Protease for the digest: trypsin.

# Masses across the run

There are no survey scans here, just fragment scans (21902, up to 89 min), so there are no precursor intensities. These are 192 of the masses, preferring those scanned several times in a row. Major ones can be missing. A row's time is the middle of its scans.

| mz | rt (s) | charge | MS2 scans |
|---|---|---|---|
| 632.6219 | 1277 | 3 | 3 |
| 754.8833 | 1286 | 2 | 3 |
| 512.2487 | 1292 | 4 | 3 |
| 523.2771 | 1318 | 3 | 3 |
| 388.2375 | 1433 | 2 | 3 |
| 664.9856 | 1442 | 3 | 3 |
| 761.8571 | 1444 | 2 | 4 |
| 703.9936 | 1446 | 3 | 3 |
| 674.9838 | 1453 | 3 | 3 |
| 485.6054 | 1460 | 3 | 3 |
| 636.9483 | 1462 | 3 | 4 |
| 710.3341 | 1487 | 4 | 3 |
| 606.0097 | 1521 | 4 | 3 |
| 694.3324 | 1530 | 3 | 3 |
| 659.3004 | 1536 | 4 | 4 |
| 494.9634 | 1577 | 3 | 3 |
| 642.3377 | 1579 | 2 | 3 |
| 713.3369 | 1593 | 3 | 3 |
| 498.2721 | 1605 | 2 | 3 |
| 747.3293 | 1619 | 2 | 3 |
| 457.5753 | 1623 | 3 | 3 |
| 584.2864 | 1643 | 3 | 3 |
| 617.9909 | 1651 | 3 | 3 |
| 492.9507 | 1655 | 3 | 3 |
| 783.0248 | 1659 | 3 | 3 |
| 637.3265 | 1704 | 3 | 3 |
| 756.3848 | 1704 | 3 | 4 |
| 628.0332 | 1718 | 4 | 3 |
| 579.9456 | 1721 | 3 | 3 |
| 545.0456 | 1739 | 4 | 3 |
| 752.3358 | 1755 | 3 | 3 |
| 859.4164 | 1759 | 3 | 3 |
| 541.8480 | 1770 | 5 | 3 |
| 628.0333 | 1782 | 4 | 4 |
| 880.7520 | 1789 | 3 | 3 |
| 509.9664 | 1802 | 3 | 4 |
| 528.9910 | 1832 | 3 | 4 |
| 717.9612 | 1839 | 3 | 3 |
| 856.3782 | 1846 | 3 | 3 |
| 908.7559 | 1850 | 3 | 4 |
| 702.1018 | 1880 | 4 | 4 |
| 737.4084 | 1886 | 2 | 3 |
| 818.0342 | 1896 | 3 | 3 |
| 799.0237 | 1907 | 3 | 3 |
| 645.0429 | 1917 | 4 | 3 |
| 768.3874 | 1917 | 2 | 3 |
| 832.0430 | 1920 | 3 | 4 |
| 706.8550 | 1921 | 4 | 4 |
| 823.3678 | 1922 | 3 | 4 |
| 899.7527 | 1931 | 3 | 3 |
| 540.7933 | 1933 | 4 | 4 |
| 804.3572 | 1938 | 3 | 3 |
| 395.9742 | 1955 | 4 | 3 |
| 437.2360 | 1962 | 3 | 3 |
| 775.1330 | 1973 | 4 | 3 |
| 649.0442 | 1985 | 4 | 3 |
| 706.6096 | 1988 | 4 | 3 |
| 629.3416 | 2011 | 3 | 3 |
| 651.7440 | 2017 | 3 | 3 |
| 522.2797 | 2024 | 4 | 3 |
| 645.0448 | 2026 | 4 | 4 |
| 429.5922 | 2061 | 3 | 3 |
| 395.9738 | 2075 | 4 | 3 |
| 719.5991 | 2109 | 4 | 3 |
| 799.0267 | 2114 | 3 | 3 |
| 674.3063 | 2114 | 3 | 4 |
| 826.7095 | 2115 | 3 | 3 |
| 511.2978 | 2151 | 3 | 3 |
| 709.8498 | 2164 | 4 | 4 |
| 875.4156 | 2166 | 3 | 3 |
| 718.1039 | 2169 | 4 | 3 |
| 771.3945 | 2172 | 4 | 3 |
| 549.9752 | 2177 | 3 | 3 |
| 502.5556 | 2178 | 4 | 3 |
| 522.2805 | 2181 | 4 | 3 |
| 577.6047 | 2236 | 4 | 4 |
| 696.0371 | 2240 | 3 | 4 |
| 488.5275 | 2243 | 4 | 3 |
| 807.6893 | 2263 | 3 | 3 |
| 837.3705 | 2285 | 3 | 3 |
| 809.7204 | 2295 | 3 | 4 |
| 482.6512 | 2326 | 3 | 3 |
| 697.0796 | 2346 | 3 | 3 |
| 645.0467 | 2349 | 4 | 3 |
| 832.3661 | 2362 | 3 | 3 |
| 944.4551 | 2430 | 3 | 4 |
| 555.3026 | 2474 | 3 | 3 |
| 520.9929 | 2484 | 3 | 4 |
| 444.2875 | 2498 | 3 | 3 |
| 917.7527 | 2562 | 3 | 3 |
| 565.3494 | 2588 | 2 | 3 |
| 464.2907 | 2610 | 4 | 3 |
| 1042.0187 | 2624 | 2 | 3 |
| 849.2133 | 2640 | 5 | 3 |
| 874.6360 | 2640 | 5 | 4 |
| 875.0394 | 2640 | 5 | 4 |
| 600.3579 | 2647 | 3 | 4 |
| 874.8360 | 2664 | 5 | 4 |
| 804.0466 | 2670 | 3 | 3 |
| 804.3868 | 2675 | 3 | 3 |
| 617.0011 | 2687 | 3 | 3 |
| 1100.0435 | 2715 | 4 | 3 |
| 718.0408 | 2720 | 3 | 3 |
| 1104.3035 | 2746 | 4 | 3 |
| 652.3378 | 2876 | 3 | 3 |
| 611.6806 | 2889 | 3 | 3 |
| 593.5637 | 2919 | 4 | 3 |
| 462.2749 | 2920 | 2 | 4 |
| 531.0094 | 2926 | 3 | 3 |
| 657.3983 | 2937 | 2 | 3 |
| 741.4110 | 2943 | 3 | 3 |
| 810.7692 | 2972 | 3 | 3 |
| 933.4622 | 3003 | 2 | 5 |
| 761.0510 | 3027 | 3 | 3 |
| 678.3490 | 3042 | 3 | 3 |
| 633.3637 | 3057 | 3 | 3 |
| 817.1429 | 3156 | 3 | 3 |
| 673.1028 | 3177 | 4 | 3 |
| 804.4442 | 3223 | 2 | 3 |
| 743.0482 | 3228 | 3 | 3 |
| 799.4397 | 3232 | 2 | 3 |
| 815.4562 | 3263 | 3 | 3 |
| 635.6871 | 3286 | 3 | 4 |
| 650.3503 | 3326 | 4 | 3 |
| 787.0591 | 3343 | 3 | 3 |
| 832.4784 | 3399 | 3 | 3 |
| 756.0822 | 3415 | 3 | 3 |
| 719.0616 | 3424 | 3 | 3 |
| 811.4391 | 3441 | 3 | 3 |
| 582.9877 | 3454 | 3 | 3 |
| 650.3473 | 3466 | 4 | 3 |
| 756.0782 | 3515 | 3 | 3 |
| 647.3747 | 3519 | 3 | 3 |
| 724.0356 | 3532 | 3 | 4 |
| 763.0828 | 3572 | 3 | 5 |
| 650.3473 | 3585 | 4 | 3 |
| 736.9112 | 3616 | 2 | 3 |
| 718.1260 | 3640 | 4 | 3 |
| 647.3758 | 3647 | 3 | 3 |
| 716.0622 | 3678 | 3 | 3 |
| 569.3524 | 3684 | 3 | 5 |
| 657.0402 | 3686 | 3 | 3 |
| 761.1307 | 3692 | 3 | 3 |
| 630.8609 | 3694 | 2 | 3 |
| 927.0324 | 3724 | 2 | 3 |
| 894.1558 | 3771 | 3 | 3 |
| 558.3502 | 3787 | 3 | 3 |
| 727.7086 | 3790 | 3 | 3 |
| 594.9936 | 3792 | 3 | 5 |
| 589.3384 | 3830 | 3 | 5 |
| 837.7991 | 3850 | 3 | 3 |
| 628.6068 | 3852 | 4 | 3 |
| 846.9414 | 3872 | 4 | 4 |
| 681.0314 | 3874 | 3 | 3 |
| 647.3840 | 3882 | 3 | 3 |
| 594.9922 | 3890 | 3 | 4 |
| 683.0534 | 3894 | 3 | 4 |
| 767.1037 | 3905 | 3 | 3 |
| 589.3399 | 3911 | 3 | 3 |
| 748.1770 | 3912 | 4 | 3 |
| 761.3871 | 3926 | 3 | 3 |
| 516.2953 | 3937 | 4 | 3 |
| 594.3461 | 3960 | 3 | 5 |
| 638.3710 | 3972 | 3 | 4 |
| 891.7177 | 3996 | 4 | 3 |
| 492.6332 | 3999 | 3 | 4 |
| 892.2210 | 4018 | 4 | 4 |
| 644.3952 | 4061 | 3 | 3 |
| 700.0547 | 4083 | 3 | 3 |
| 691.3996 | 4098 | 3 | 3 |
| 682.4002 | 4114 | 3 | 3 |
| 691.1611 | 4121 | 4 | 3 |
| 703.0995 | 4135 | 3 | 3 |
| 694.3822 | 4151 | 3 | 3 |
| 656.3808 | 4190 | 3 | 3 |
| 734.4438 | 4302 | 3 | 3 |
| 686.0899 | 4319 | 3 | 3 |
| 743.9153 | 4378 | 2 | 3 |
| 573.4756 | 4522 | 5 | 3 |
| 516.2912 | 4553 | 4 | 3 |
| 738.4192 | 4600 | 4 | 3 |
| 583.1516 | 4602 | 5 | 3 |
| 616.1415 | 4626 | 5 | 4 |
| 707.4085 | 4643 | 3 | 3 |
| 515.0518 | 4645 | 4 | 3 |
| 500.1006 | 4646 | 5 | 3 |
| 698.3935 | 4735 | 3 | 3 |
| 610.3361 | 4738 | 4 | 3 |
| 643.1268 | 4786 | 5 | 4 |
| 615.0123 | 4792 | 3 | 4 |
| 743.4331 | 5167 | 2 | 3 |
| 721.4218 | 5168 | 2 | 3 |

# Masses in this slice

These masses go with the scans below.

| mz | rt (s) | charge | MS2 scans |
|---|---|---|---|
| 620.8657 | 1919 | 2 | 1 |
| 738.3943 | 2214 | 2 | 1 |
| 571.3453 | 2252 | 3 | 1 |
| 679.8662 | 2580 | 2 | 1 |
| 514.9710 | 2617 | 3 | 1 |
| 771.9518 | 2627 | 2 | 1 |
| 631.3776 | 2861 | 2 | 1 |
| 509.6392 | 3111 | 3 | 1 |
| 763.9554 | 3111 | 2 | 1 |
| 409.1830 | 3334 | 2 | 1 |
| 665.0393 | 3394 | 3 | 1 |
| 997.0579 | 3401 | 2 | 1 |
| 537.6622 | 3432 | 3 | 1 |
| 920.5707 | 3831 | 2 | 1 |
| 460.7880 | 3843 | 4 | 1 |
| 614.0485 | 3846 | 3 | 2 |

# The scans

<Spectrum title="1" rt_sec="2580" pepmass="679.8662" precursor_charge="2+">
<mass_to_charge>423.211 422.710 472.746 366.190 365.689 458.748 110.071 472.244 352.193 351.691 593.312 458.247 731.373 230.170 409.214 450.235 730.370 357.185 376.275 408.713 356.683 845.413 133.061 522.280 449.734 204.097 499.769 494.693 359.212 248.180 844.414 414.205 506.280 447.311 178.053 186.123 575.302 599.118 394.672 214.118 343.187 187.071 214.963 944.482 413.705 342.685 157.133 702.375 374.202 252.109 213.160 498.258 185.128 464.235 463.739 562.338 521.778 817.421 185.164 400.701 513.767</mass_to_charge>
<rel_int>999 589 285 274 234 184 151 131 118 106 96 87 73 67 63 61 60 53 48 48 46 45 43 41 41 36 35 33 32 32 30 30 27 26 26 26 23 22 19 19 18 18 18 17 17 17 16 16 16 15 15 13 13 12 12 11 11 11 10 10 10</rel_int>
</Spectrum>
Leading candidate: [+229.1629]-EFSHNVVLAN
Estimated confidence: high, 99%
Alternatives: none
Fragment matches: 110.071 = Imm-H, 133.061 = y1+, 187.071 = y2-NH3+, 204.097 = y2+, 230.170 = intact tag, 359.212 = b1+, 413.705 = b5-H2O++, 422.710 = b5++, 472.244 = b6++, 506.280 = b2+, 521.778 = b7++, 575.302 = b3-H2O+, 593.312 = b3+, 702.375 = a4+, 730.370 = b4+, 844.414 = b5+

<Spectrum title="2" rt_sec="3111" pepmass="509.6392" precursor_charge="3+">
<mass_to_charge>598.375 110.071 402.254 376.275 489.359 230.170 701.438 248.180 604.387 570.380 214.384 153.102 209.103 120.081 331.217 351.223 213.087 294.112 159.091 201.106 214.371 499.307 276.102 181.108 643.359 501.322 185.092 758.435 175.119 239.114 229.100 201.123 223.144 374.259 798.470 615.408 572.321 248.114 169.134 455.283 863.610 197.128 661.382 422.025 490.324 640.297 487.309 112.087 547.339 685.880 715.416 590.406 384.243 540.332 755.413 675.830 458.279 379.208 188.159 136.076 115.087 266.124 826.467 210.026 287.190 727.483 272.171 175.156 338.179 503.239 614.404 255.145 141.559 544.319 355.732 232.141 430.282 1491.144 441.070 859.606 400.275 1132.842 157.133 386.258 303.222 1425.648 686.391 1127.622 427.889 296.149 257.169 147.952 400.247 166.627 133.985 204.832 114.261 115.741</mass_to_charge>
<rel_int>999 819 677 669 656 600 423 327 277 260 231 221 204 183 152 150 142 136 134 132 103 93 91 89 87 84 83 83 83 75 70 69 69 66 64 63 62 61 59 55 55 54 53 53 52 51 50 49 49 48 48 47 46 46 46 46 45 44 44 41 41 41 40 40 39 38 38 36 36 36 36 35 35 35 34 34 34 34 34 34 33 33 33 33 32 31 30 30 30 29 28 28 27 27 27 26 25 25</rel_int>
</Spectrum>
Leading candidate: [+229.1629]-TAPVPMPDLK[+229.1629]
Estimated confidence: high, 99%
Alternatives: none
Fragment matches: 230.170 = intact tag, 303.222 = a1+, 331.217 = b1+, 351.223 = y4++, 374.259 = a2+, 376.275 = y1+, 384.243 = b2-H2O+, 402.254 = b2+, 489.359 = y2+, 499.307 = b3+, 570.380 = a4+, 598.375 = b4+, 604.387 = y3+, 701.438 = y4+, 798.470 = a6+, 826.467 = b6+

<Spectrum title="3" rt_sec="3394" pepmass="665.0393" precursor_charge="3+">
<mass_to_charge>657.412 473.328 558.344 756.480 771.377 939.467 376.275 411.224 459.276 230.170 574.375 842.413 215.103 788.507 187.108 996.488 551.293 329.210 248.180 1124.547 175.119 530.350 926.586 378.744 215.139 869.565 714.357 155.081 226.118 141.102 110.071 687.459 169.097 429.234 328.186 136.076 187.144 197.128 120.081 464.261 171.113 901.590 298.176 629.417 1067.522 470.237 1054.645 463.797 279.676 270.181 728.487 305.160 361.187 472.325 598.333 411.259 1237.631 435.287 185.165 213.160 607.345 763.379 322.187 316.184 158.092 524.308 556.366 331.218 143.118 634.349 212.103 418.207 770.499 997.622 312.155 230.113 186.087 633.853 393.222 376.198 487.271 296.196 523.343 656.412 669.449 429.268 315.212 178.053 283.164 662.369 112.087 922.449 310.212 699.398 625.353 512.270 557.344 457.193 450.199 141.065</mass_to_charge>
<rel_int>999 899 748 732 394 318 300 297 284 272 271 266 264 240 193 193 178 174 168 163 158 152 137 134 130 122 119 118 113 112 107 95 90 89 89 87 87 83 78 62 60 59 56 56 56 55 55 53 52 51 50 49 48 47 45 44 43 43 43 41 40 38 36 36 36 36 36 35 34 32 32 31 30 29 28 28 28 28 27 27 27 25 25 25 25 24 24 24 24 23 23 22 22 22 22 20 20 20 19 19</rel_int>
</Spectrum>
Leading candidate: [+229.1629]-TQVVVLGAGPAGYSAAFR
Estimated confidence: high, 99%
Alternatives: none
Fragment matches: 112.087 = Imm-R-NH3, 120.081 = Imm-F, 136.076 = Imm-Y, 141.102 = int(PA-CO), 143.118 = int(LG-CO), 155.081 = int(GP), 158.092 = y1-NH3+, 169.097 = int(PA), 171.113 = int(LG), 175.119 = y1+, 185.165 = int(VL-CO), 186.087 = int(GAG), 212.103 = int(SAA-H2O), 213.160 = int(VL), 226.118 = int(AGP), 230.113 = int(SAA), 230.170 = intact tag, 270.181 = int(VLG), 305.160 = y2-NH3+, 322.187 = y2+, 331.218 = b1+, 376.198 = y3-NH3+, 393.222 = y3+, 459.276 = b2+, 464.261 = y4+, 470.237 = y9++, 530.350 = a3+, 551.293 = y5+, 558.344 = b3+, 629.417 = a4+, 657.412 = b4+, 714.357 = y6+, 728.487 = a5+, 756.480 = b5+, 771.377 = y7+, 842.413 = y8+, 869.565 = b6+, 922.449 = y9-NH3+, 926.586 = b7+, 939.467 = y9+, 996.488 = y10+, 997.622 = b8+, 1054.645 = b9+, 1067.522 = y11+, 1124.547 = y12+, 1237.631 = y13+

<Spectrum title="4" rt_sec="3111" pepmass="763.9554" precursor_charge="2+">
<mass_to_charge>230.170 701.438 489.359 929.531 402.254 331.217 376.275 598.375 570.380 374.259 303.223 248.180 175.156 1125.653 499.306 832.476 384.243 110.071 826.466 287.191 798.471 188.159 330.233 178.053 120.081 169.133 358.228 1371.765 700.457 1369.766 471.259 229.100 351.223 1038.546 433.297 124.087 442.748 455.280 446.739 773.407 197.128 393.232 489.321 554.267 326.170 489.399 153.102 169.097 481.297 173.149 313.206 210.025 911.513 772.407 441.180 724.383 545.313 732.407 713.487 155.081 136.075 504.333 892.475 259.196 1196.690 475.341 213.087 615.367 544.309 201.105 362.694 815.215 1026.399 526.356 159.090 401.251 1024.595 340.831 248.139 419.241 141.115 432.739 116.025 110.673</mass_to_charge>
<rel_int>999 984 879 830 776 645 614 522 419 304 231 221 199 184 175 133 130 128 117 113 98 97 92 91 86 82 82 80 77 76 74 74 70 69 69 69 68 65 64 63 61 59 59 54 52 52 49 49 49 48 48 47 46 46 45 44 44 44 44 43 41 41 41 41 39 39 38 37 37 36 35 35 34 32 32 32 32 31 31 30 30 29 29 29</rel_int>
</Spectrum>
Same neutral mass as scan 2, at another charge and at about the same time. Shared peaks include scan 2's b1+, b2+, b3+, b4+, b6+, y1+, y2+ and y4+.
Leading candidate: [+229.1629]-TAPVPMPDLK[+229.1629]
Estimated confidence: high, 99%
Alternatives: none
Fragment matches: 169.097 = int(AP), 169.133 = int(PV-CO), 197.128 = int(PV), 201.105 = int(PM-CO), 213.087 = int(PD), 229.100 = int(PM), 230.170 = intact tag, 303.223 = a1+, 326.170 = int(PDL), 331.217 = b1+, 374.259 = a2+, 376.275 = y1+, 384.243 = b2-H2O+, 402.254 = b2+, 441.180 = int(PMPD), 481.297 = b3-H2O+, 489.359 = y2+, 499.306 = b3+, 554.267 = int(PMPDL), 570.380 = a4+, 598.375 = b4+, 701.438 = y4+, 798.471 = a6+, 826.466 = b6+, 832.476 = y5+, 911.513 = y6-H2O+, 929.531 = y6+, 1038.546 = b8+, 1125.653 = y8+, 1196.690 = y9+

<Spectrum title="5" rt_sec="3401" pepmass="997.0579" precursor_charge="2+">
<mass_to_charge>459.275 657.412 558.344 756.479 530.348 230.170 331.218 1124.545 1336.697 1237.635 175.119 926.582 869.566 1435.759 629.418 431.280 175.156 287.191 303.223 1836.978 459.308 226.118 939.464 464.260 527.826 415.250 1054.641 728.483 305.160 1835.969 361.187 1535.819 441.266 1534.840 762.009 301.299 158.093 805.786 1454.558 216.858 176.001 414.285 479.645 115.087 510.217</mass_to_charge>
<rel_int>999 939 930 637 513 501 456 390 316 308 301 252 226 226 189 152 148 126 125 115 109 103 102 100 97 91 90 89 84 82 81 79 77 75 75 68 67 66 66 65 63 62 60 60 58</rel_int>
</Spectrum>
Same neutral mass as scan 3, in a different charge state and at about the same time. Shared peaks include scan 3's b6+, b7+, b9+, y1+, y4+, y9+, y12+ and y13+.
Leading candidate: [+229.1629]-TQVVVLGAGPAGYSAAFR
Estimated confidence: high, 99%
Alternatives: none
Fragment matches: 158.093 = y1-NH3+, 175.119 = y1+, 226.118 = int(AGP), 230.170 = intact tag, 303.223 = a1+, 305.160 = y2-NH3+, 331.218 = b1+, 431.280 = a2+, 441.266 = b2-H2O+, 459.275 = b2+, 464.260 = y4+, 530.348 = a3+, 558.344 = b3+, 629.418 = a4+, 657.412 = b4+, 728.483 = a5+, 756.479 = b5+, 869.566 = b6+, 926.582 = b7+, 939.464 = y9+, 1054.641 = b9+, 1124.545 = y12+, 1237.635 = y13+, 1336.697 = y14+, 1435.759 = y15+, 1534.840 = y16+

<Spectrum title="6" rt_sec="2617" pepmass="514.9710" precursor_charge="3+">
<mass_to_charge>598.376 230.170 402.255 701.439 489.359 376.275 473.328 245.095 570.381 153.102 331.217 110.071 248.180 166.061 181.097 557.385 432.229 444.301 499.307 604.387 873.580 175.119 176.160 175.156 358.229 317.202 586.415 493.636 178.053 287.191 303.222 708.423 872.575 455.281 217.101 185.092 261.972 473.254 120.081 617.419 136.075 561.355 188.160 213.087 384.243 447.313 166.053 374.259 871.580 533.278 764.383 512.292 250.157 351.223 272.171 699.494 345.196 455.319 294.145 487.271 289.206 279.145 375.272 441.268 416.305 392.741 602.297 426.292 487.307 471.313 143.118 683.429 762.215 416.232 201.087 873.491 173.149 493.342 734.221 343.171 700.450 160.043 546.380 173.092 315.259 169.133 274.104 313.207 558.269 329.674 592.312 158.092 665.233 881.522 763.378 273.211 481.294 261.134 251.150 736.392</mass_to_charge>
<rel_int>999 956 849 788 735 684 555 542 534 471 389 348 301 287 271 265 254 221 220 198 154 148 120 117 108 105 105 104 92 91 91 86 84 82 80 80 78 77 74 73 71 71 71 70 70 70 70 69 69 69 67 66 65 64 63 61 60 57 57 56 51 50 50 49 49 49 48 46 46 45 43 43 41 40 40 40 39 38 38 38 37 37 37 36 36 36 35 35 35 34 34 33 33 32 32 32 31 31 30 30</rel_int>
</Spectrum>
Relative to scan 4, the neutral mass is about 15.99 Da heavier. The peaks in common include that scan's b1+, b2+, b3+, b4+, y1+, y2+ and y4+.
Leading candidate: [+229.1629]-TAPVPM[+15.9949]PDLK[+229.1629]
Estimated confidence: high, 98%
Alternatives: none
Fragment matches: 230.170 = intact tag, 303.222 = a1+, 331.217 = b1+, 351.223 = y4++, 374.259 = a2+, 376.275 = y1+, 384.243 = b2-H2O+, 402.255 = b2+, 416.232 = y5-NH3++, 471.313 = a3+, 481.294 = b3-H2O+, 489.359 = y2+, 493.636 = p-CH4SO+++, 499.307 = b3+, 570.381 = a4+, 598.376 = b4+, 604.387 = y3+, 683.429 = y4-H2O+, 701.439 = y4+

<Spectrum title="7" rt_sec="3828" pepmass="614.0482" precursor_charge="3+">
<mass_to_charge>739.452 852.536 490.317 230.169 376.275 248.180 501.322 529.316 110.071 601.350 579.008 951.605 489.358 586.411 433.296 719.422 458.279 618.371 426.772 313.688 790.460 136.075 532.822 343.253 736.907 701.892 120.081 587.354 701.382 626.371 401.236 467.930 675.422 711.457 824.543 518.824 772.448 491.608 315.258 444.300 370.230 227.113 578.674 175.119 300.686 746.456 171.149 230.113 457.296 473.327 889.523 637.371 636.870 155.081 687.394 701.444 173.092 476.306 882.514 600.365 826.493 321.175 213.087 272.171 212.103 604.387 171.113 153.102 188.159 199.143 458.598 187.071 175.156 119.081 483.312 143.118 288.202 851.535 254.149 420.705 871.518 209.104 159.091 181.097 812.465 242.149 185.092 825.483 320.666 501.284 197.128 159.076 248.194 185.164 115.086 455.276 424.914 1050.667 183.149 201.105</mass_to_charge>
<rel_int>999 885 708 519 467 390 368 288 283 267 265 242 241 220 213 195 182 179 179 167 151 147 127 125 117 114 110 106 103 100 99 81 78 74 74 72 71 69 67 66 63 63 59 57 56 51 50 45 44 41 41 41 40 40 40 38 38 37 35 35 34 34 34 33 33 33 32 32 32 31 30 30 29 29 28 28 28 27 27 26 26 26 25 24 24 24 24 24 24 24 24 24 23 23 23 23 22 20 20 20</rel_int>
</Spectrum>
Leading candidate: [+229.1629]-LDAPLIVVATQGGK[+229.1629]
Estimated confidence: high, 99%
Alternatives: none
Fragment matches: 143.118 = int(VA-CO), 155.081 = int(AT-H2O), 159.076 = int(DA-CO), 171.113 = int(VA), 171.149 = int(VV-CO), 173.092 = int(AT), 187.071 = int(DA), 199.143 = int(VV), 212.103 = int(TQ-H2O), 230.113 = int(TQ), 230.169 = intact tag, 315.258 = a1+, 343.253 = b1+, 376.275 = y1+, 433.296 = y2+, 458.279 = b2+, 490.317 = y3+, 501.322 = a3+, 529.316 = b3+, 600.365 = y4-H2O+, 601.350 = y4-NH3+, 618.371 = y4+, 626.371 = b4+, 711.457 = a5+, 719.422 = y5+, 739.452 = b5+, 772.448 = y6-H2O+, 790.460 = y6+, 824.543 = a6+, 852.536 = b6+, 871.518 = y7-H2O+, 889.523 = y7+, 951.605 = b7+, 1050.667 = b8+

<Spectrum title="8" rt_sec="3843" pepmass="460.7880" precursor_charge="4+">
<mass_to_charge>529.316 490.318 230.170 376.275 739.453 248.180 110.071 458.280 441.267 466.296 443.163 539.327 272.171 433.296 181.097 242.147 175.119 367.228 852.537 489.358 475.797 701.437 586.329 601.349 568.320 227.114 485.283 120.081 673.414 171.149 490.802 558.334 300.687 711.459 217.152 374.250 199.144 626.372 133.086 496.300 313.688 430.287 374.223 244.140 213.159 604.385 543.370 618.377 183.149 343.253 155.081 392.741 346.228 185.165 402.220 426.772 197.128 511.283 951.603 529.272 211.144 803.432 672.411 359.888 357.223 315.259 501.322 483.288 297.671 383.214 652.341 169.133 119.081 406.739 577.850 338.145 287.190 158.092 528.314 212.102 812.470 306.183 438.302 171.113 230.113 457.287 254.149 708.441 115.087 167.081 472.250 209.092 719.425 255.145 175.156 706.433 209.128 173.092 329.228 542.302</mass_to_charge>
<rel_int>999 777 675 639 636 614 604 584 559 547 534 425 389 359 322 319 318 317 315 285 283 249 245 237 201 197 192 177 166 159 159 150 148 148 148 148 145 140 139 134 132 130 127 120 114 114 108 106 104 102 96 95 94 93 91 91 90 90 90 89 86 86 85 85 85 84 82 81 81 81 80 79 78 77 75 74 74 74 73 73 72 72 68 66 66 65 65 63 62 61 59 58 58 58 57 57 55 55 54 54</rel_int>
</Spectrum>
The same neutral mass as scan 7, in a different charge state and at about the same time. Recurring here: scan 7's b5+, b6+, b7+, y1+, y2+, y3+, y4+ and y5+.
Leading candidate: [+229.1629]-LDAPLIVVATQGGK[+229.1629]
Estimated confidence: high, 99%
Alternatives: none
Fragment matches: 217.152 = y2++, 230.170 = intact tag, 315.259 = a1+, 343.253 = b1+, 376.275 = y1+, 430.287 = a2+, 433.296 = y2+, 458.280 = b2+, 490.318 = y3+, 501.322 = a3+, 529.316 = b3+, 601.349 = y4-NH3+, 618.377 = y4+, 626.372 = b4+, 711.459 = a5+, 719.425 = y5+, 739.453 = b5+, 852.537 = b6+, 951.603 = b7+

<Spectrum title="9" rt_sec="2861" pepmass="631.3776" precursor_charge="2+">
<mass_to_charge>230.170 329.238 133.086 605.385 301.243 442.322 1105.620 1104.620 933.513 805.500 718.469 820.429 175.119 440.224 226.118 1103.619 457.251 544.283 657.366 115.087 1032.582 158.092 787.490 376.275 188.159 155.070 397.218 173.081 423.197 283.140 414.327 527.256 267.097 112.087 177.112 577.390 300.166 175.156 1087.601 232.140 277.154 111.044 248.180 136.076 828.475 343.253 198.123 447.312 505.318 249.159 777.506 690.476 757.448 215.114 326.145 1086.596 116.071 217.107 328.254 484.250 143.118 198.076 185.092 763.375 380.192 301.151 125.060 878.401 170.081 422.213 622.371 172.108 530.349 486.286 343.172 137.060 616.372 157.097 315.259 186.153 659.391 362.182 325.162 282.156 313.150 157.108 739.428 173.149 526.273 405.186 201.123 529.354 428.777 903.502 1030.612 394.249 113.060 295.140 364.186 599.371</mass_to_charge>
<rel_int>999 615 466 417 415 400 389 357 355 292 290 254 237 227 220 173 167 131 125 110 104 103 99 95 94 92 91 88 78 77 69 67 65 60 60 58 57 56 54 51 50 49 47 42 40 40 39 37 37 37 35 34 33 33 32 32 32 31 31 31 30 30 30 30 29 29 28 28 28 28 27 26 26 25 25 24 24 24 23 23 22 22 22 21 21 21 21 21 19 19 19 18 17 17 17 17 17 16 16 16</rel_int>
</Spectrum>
Leading candidate: [+229.1629]-VIYLSPQGR
Estimated confidence: high, 99%
Alternatives: none
Fragment matches: 112.087 = Imm-R-NH3, 136.076 = Imm-Y, 157.097 = int(SP-CO), 157.108 = y1-H2O+, 158.092 = y1-NH3+, 175.119 = y1+, 185.092 = int(SP), 198.123 = int(PQ-CO), 201.123 = int(LS), 215.114 = y2-NH3+, 226.118 = int(PQ), 230.170 = intact tag, 232.140 = y2+, 249.159 = int(IY-CO), 277.154 = int(IY), 283.140 = int(PQG), 295.140 = int(SPQ-H2O), 301.243 = a1+, 313.150 = int(SPQ), 329.238 = b1+, 343.172 = y3-NH3+, 364.186 = int(YLS), 414.327 = a2+, 440.224 = y4-NH3+, 442.322 = b2+, 457.251 = y4+, 526.273 = y5-H2O+, 527.256 = y5-NH3+, 544.283 = y5+, 577.390 = a3+, 605.385 = b3+, 622.371 = p-H2O++, 657.366 = y6+, 690.476 = a4+, 718.469 = b4+, 777.506 = a5+, 787.490 = b5-H2O+, 805.500 = b5+, 820.429 = y7+, 933.513 = y8+, 1030.612 = b7+

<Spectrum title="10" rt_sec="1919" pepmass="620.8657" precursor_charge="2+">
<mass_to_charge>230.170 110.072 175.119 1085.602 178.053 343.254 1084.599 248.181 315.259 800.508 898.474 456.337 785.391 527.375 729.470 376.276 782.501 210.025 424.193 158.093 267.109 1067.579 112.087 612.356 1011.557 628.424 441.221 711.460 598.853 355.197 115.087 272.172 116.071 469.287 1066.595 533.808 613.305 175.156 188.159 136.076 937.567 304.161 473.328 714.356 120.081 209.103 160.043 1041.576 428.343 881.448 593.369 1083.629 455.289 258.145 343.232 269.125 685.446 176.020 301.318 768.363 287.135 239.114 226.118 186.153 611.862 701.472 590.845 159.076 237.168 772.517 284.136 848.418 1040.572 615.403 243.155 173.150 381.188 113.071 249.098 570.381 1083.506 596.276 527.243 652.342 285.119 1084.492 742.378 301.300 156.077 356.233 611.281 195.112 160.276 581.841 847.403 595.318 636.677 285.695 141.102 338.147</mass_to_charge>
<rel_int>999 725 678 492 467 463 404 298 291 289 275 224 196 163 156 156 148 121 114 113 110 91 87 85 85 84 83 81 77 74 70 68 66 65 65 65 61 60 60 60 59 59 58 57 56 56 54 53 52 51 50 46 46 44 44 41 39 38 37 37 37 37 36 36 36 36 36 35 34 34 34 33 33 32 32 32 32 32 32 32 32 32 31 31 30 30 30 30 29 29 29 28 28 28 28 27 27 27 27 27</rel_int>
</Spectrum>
Leading candidate: [+229.1629]-LIATTAHER
Estimated confidence: high, 99%
Alternatives: none
Fragment matches: 110.072 = Imm-H, 112.087 = Imm-R-NH3, 158.093 = y1-NH3+, 175.119 = y1+, 209.103 = int(AH), 230.170 = intact tag, 239.114 = int(HE-CO), 249.098 = int(HE-H2O), 267.109 = int(HE), 287.135 = y2-NH3+, 304.161 = y2+, 315.259 = a1+, 338.147 = int(AHE), 343.254 = b1+, 424.193 = y3-NH3+, 428.343 = a2+, 441.221 = y3+, 456.337 = b2+, 469.287 = b7++, 527.375 = b3+, 533.808 = b8++, 596.276 = y5-NH3+, 611.862 = p-H2O++, 612.356 = p-NH3++, 613.305 = y5+, 628.424 = b4+, 701.472 = a5+, 711.460 = b5-H2O+, 714.356 = y6+, 729.470 = b5+, 768.363 = y7-NH3+, 772.517 = a6+, 782.501 = b6-H2O+, 785.391 = y7+, 800.508 = b6+, 881.448 = y8-NH3+, 898.474 = y8+, 937.567 = b7+

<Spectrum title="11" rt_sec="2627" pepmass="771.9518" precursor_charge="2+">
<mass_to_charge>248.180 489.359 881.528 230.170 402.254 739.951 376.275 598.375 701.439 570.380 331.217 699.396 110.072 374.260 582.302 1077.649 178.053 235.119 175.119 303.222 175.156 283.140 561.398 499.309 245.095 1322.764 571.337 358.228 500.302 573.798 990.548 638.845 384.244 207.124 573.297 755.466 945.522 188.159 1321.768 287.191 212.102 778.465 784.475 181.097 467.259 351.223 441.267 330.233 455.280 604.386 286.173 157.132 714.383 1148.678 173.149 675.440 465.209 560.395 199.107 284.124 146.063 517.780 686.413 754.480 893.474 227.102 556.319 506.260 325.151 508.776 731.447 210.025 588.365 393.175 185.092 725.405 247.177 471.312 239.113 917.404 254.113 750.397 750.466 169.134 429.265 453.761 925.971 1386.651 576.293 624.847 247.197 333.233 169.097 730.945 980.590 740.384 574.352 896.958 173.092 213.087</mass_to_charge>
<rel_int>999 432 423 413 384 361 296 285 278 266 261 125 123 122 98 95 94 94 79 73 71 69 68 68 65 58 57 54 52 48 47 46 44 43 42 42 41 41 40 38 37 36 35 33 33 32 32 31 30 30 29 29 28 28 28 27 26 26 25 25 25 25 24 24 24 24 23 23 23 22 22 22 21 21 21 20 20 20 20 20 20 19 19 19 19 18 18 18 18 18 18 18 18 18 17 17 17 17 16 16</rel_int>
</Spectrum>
Same neutral mass as scan 6, in a different charge state and at about the same time. The peaks in common include scan 6's b1+, b2+, b3+, b4+, y1+, y2+, y3+ and y4+.
Leading candidate: [+229.1629]-TAPVPM[+15.9949]PDLK[+229.1629]
Estimated confidence: high, 98%
Alternatives: none
Fragment matches: 230.170 = intact tag, 303.222 = a1+, 331.217 = b1+, 374.260 = a2+, 376.275 = y1+, 384.244 = b2-H2O+, 402.254 = b2+, 471.312 = a3+, 489.359 = y2+, 499.309 = b3+, 570.380 = a4+, 598.375 = b4+, 604.386 = y3+, 701.439 = y4+, 739.951 = p-CH4SO++, 778.465 = b6-CH4SO+, 784.475 = y5-CH4SO+, 881.528 = y6-CH4SO+, 945.522 = y6+, 980.590 = y7-CH4SO+, 990.548 = b8-CH4SO+, 1077.649 = y8-CH4SO+

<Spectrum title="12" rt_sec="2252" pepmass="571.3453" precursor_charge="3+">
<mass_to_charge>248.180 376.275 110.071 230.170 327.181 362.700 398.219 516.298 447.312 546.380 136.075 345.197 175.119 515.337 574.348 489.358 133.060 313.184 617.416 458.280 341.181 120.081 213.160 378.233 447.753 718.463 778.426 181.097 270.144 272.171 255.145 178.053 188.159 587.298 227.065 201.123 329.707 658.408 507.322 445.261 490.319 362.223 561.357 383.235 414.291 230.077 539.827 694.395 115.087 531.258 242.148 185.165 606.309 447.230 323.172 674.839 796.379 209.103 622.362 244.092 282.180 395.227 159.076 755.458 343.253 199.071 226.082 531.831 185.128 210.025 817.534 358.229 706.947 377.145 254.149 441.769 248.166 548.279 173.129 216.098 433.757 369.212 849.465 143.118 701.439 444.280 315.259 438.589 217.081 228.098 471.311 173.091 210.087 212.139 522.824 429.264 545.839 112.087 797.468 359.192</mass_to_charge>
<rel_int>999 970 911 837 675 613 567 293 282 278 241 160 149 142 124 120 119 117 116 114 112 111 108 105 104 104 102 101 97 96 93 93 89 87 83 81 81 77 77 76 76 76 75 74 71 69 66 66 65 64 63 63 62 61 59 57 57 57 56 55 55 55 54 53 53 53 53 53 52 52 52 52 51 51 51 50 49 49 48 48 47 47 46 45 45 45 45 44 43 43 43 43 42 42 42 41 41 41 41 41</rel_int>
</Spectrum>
Leading candidate: [+229.1629]-TGGAHAAVVTAVAK[+229.1629] picked at isotope +1
Estimated confidence: fairly high, 90%
Alternatives: none
Fragment matches: 110.071 = Imm-H, 230.170 = intact tag, 242.148 = int(AAV), 327.181 = b5++, 362.700 = b6++, 376.275 = y1+, 398.219 = b7++, 445.261 = b3+, 447.312 = y2+, 447.753 = b8++, 516.298 = b4+, 546.380 = y3+, 617.416 = y4+, 701.439 = y5-NH3+, 718.463 = y5+, 817.534 = y6+

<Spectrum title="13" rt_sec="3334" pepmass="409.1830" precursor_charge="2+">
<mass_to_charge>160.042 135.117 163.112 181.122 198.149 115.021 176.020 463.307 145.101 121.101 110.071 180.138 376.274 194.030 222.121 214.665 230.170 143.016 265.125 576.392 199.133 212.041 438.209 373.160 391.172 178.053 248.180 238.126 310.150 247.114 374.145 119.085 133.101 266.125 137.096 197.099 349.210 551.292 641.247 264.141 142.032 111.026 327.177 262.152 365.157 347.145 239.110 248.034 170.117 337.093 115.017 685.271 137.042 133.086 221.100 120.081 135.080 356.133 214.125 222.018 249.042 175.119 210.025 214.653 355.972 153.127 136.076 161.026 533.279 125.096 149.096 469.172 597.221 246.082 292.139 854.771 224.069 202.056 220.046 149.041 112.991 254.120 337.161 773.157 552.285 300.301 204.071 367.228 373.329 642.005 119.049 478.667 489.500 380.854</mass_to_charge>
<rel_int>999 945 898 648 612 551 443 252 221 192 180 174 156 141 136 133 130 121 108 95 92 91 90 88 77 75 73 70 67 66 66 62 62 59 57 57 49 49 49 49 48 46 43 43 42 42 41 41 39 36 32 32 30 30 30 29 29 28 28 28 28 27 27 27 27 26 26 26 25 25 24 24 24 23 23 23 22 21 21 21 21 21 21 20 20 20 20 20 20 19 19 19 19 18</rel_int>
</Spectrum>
Leading candidate: none found

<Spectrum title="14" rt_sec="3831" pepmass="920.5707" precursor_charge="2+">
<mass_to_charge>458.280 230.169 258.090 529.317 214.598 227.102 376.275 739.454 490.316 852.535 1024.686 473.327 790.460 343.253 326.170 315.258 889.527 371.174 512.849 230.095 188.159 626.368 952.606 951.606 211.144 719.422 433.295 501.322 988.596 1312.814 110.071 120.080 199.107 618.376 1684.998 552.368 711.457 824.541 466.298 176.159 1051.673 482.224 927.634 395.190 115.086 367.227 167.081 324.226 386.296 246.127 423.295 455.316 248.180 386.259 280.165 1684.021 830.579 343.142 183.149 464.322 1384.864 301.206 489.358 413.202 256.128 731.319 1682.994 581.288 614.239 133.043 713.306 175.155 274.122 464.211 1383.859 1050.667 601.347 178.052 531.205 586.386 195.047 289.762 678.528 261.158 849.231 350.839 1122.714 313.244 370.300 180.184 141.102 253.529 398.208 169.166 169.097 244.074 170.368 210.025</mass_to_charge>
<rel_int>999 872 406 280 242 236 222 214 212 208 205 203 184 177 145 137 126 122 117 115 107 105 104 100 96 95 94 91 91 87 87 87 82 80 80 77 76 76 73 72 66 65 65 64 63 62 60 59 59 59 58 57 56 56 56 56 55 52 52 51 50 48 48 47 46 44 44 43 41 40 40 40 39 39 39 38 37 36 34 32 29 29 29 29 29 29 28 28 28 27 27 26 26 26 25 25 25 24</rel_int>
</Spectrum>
Same neutral mass as scan 8, at another charge and at about the same time. Recurring here: that scan's b5+, b6+, b7+, y1+, y2+, y3+, y4+ and y5+.
Leading candidate: [+229.1629]-LDAPLIVVATQGGK[+229.1629]
Estimated confidence: high, 99%
Alternatives: none
Fragment matches: 230.169 = intact tag, 315.258 = a1+, 324.226 = int(PLI), 343.253 = b1+, 376.275 = y1+, 423.295 = int(PLIV), 433.295 = y2+, 458.280 = b2+, 490.316 = y3+, 501.322 = a3+, 529.317 = b3+, 601.347 = y4-NH3+, 618.376 = y4+, 626.368 = b4+, 711.457 = a5+, 719.422 = y5+, 739.454 = b5+, 790.460 = y6+, 824.541 = a6+, 852.535 = b6+, 889.527 = y7+, 951.606 = b7+, 952.606 = b7+ isotope, 988.596 = y8+, 1050.667 = b8+

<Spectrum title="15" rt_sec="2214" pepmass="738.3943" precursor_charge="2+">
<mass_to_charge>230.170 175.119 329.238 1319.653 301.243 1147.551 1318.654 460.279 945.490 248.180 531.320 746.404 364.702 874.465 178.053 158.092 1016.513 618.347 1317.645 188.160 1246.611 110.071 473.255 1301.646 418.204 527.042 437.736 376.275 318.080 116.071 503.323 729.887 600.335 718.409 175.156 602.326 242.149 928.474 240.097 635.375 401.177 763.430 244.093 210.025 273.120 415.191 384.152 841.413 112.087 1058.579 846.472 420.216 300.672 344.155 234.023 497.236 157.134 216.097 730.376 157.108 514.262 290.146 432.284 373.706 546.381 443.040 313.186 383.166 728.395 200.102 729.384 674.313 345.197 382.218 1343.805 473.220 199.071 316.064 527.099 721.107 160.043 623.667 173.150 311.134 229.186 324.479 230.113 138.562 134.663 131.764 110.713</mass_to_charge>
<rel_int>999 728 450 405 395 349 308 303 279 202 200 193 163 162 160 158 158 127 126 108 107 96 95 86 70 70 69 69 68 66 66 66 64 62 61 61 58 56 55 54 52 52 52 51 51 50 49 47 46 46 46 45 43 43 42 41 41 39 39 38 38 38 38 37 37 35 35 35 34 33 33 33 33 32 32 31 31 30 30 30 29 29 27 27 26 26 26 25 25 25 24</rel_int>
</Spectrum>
Leading candidate: [+229.1629]-VMASQQALQDR
Estimated confidence: high, 99%
Alternatives: none
Fragment matches: 112.087 = Imm-R-NH3, 157.108 = y1-H2O+, 158.092 = y1-NH3+, 175.119 = y1+, 200.102 = int(QA), 216.097 = int(SQ), 230.170 = intact tag, 242.149 = int(LQ), 244.093 = int(QD), 273.120 = y2-NH3+, 290.146 = y2+, 301.243 = a1+, 313.186 = int(QAL), 329.238 = b1+, 344.155 = int(SQQ), 401.177 = y3-NH3+, 415.191 = int(ASQQ), 418.204 = y3+, 432.284 = a2+, 460.279 = b2+, 503.323 = a3+, 514.262 = y4-NH3+, 531.320 = b3+, 600.335 = b4-H2O+, 602.326 = y5+, 618.347 = b4+, 718.409 = a5+, 728.395 = b5-H2O+, 729.384 = p-H2O++, 729.887 = p-NH3++, 746.404 = b5+, 841.413 = y7-NH3+, 846.472 = a6+, 874.465 = b6+, 928.474 = b7-NH3+, 1016.513 = y9+, 1058.579 = b8+, 1147.551 = y10+

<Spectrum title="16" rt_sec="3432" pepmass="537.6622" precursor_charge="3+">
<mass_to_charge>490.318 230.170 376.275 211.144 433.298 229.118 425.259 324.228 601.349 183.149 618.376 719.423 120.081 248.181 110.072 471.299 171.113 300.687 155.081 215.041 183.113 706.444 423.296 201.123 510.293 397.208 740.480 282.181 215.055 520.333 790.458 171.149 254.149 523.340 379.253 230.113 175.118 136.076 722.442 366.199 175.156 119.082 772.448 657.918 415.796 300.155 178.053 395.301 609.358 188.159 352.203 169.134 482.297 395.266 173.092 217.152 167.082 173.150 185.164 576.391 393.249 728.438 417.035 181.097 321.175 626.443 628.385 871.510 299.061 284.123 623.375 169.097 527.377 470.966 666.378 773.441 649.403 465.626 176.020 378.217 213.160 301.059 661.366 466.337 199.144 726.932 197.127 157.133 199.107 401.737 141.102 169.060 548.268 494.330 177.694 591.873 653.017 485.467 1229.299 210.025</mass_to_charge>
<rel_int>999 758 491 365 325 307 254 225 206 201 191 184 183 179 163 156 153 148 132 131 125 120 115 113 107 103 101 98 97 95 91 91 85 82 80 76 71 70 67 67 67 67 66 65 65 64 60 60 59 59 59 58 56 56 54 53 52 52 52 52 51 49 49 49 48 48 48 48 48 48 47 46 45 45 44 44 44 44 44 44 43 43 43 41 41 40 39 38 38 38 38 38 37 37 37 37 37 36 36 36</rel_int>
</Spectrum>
Against scan 7, this peptide measures about 229.16 Da lighter. Recurring here: scan 7's y1+, y2+, y3+, y4+, y5+ and y6+. Shifted by that mass: scan 7's b2+ to 229.118, b3+ to 300.155, b4+ to 397.208, b5+ to 510.293, b6+ to 623.375.
Leading candidate: LDAPLIVVATQGGK[+229.1629]
Estimated confidence: high, 99%
Alternatives: none
Fragment matches: 201.123 = a2+, 217.152 = y2++, 229.118 = b2+, 230.170 = intact tag, 282.181 = int(APL), 284.123 = int(DAP), 300.155 = b3+, 324.228 = int(PLI), 376.275 = y1+, 395.266 = int(APLI), 397.208 = b4+, 423.296 = int(PLIV), 433.298 = y2+, 482.297 = a5+, 490.318 = y3+, 510.293 = b5+, 601.349 = y4-NH3+, 618.376 = y4+, 623.375 = b6+, 719.423 = y5+, 722.442 = b7+, 772.448 = y6-H2O+, 773.441 = y6-NH3+, 790.458 = y6+, 871.510 = y7-H2O+

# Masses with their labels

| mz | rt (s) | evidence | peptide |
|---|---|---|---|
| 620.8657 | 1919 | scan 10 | [+229.1629]-LIATTAHER |
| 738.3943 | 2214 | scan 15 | [+229.1629]-VMASQQALQDR |
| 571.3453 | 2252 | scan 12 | [+229.1629]-TGGAHAAVVTAVAK[+229.1629] picked at isotope +1 |
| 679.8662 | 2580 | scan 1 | [+229.1629]-EFSHNVVLAN |
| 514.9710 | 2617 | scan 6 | [+229.1629]-TAPVPM[+15.9949]PDLK[+229.1629] |
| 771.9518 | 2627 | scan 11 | [+229.1629]-TAPVPM[+15.9949]PDLK[+229.1629] |
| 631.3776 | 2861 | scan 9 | [+229.1629]-VIYLSPQGR |
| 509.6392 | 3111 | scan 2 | [+229.1629]-TAPVPMPDLK[+229.1629] |
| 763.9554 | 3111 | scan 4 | [+229.1629]-TAPVPMPDLK[+229.1629] |
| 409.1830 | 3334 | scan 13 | no label |
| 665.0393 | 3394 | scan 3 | [+229.1629]-TQVVVLGAGPAGYSAAFR |
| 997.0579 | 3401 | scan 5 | [+229.1629]-TQVVVLGAGPAGYSAAFR |
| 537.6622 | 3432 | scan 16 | LDAPLIVVATQGGK[+229.1629] |
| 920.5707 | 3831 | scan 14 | [+229.1629]-LDAPLIVVATQGGK[+229.1629] |
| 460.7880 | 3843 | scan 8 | [+229.1629]-LDAPLIVVATQGGK[+229.1629] |
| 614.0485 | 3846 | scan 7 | [+229.1629]-LDAPLIVVATQGGK[+229.1629] |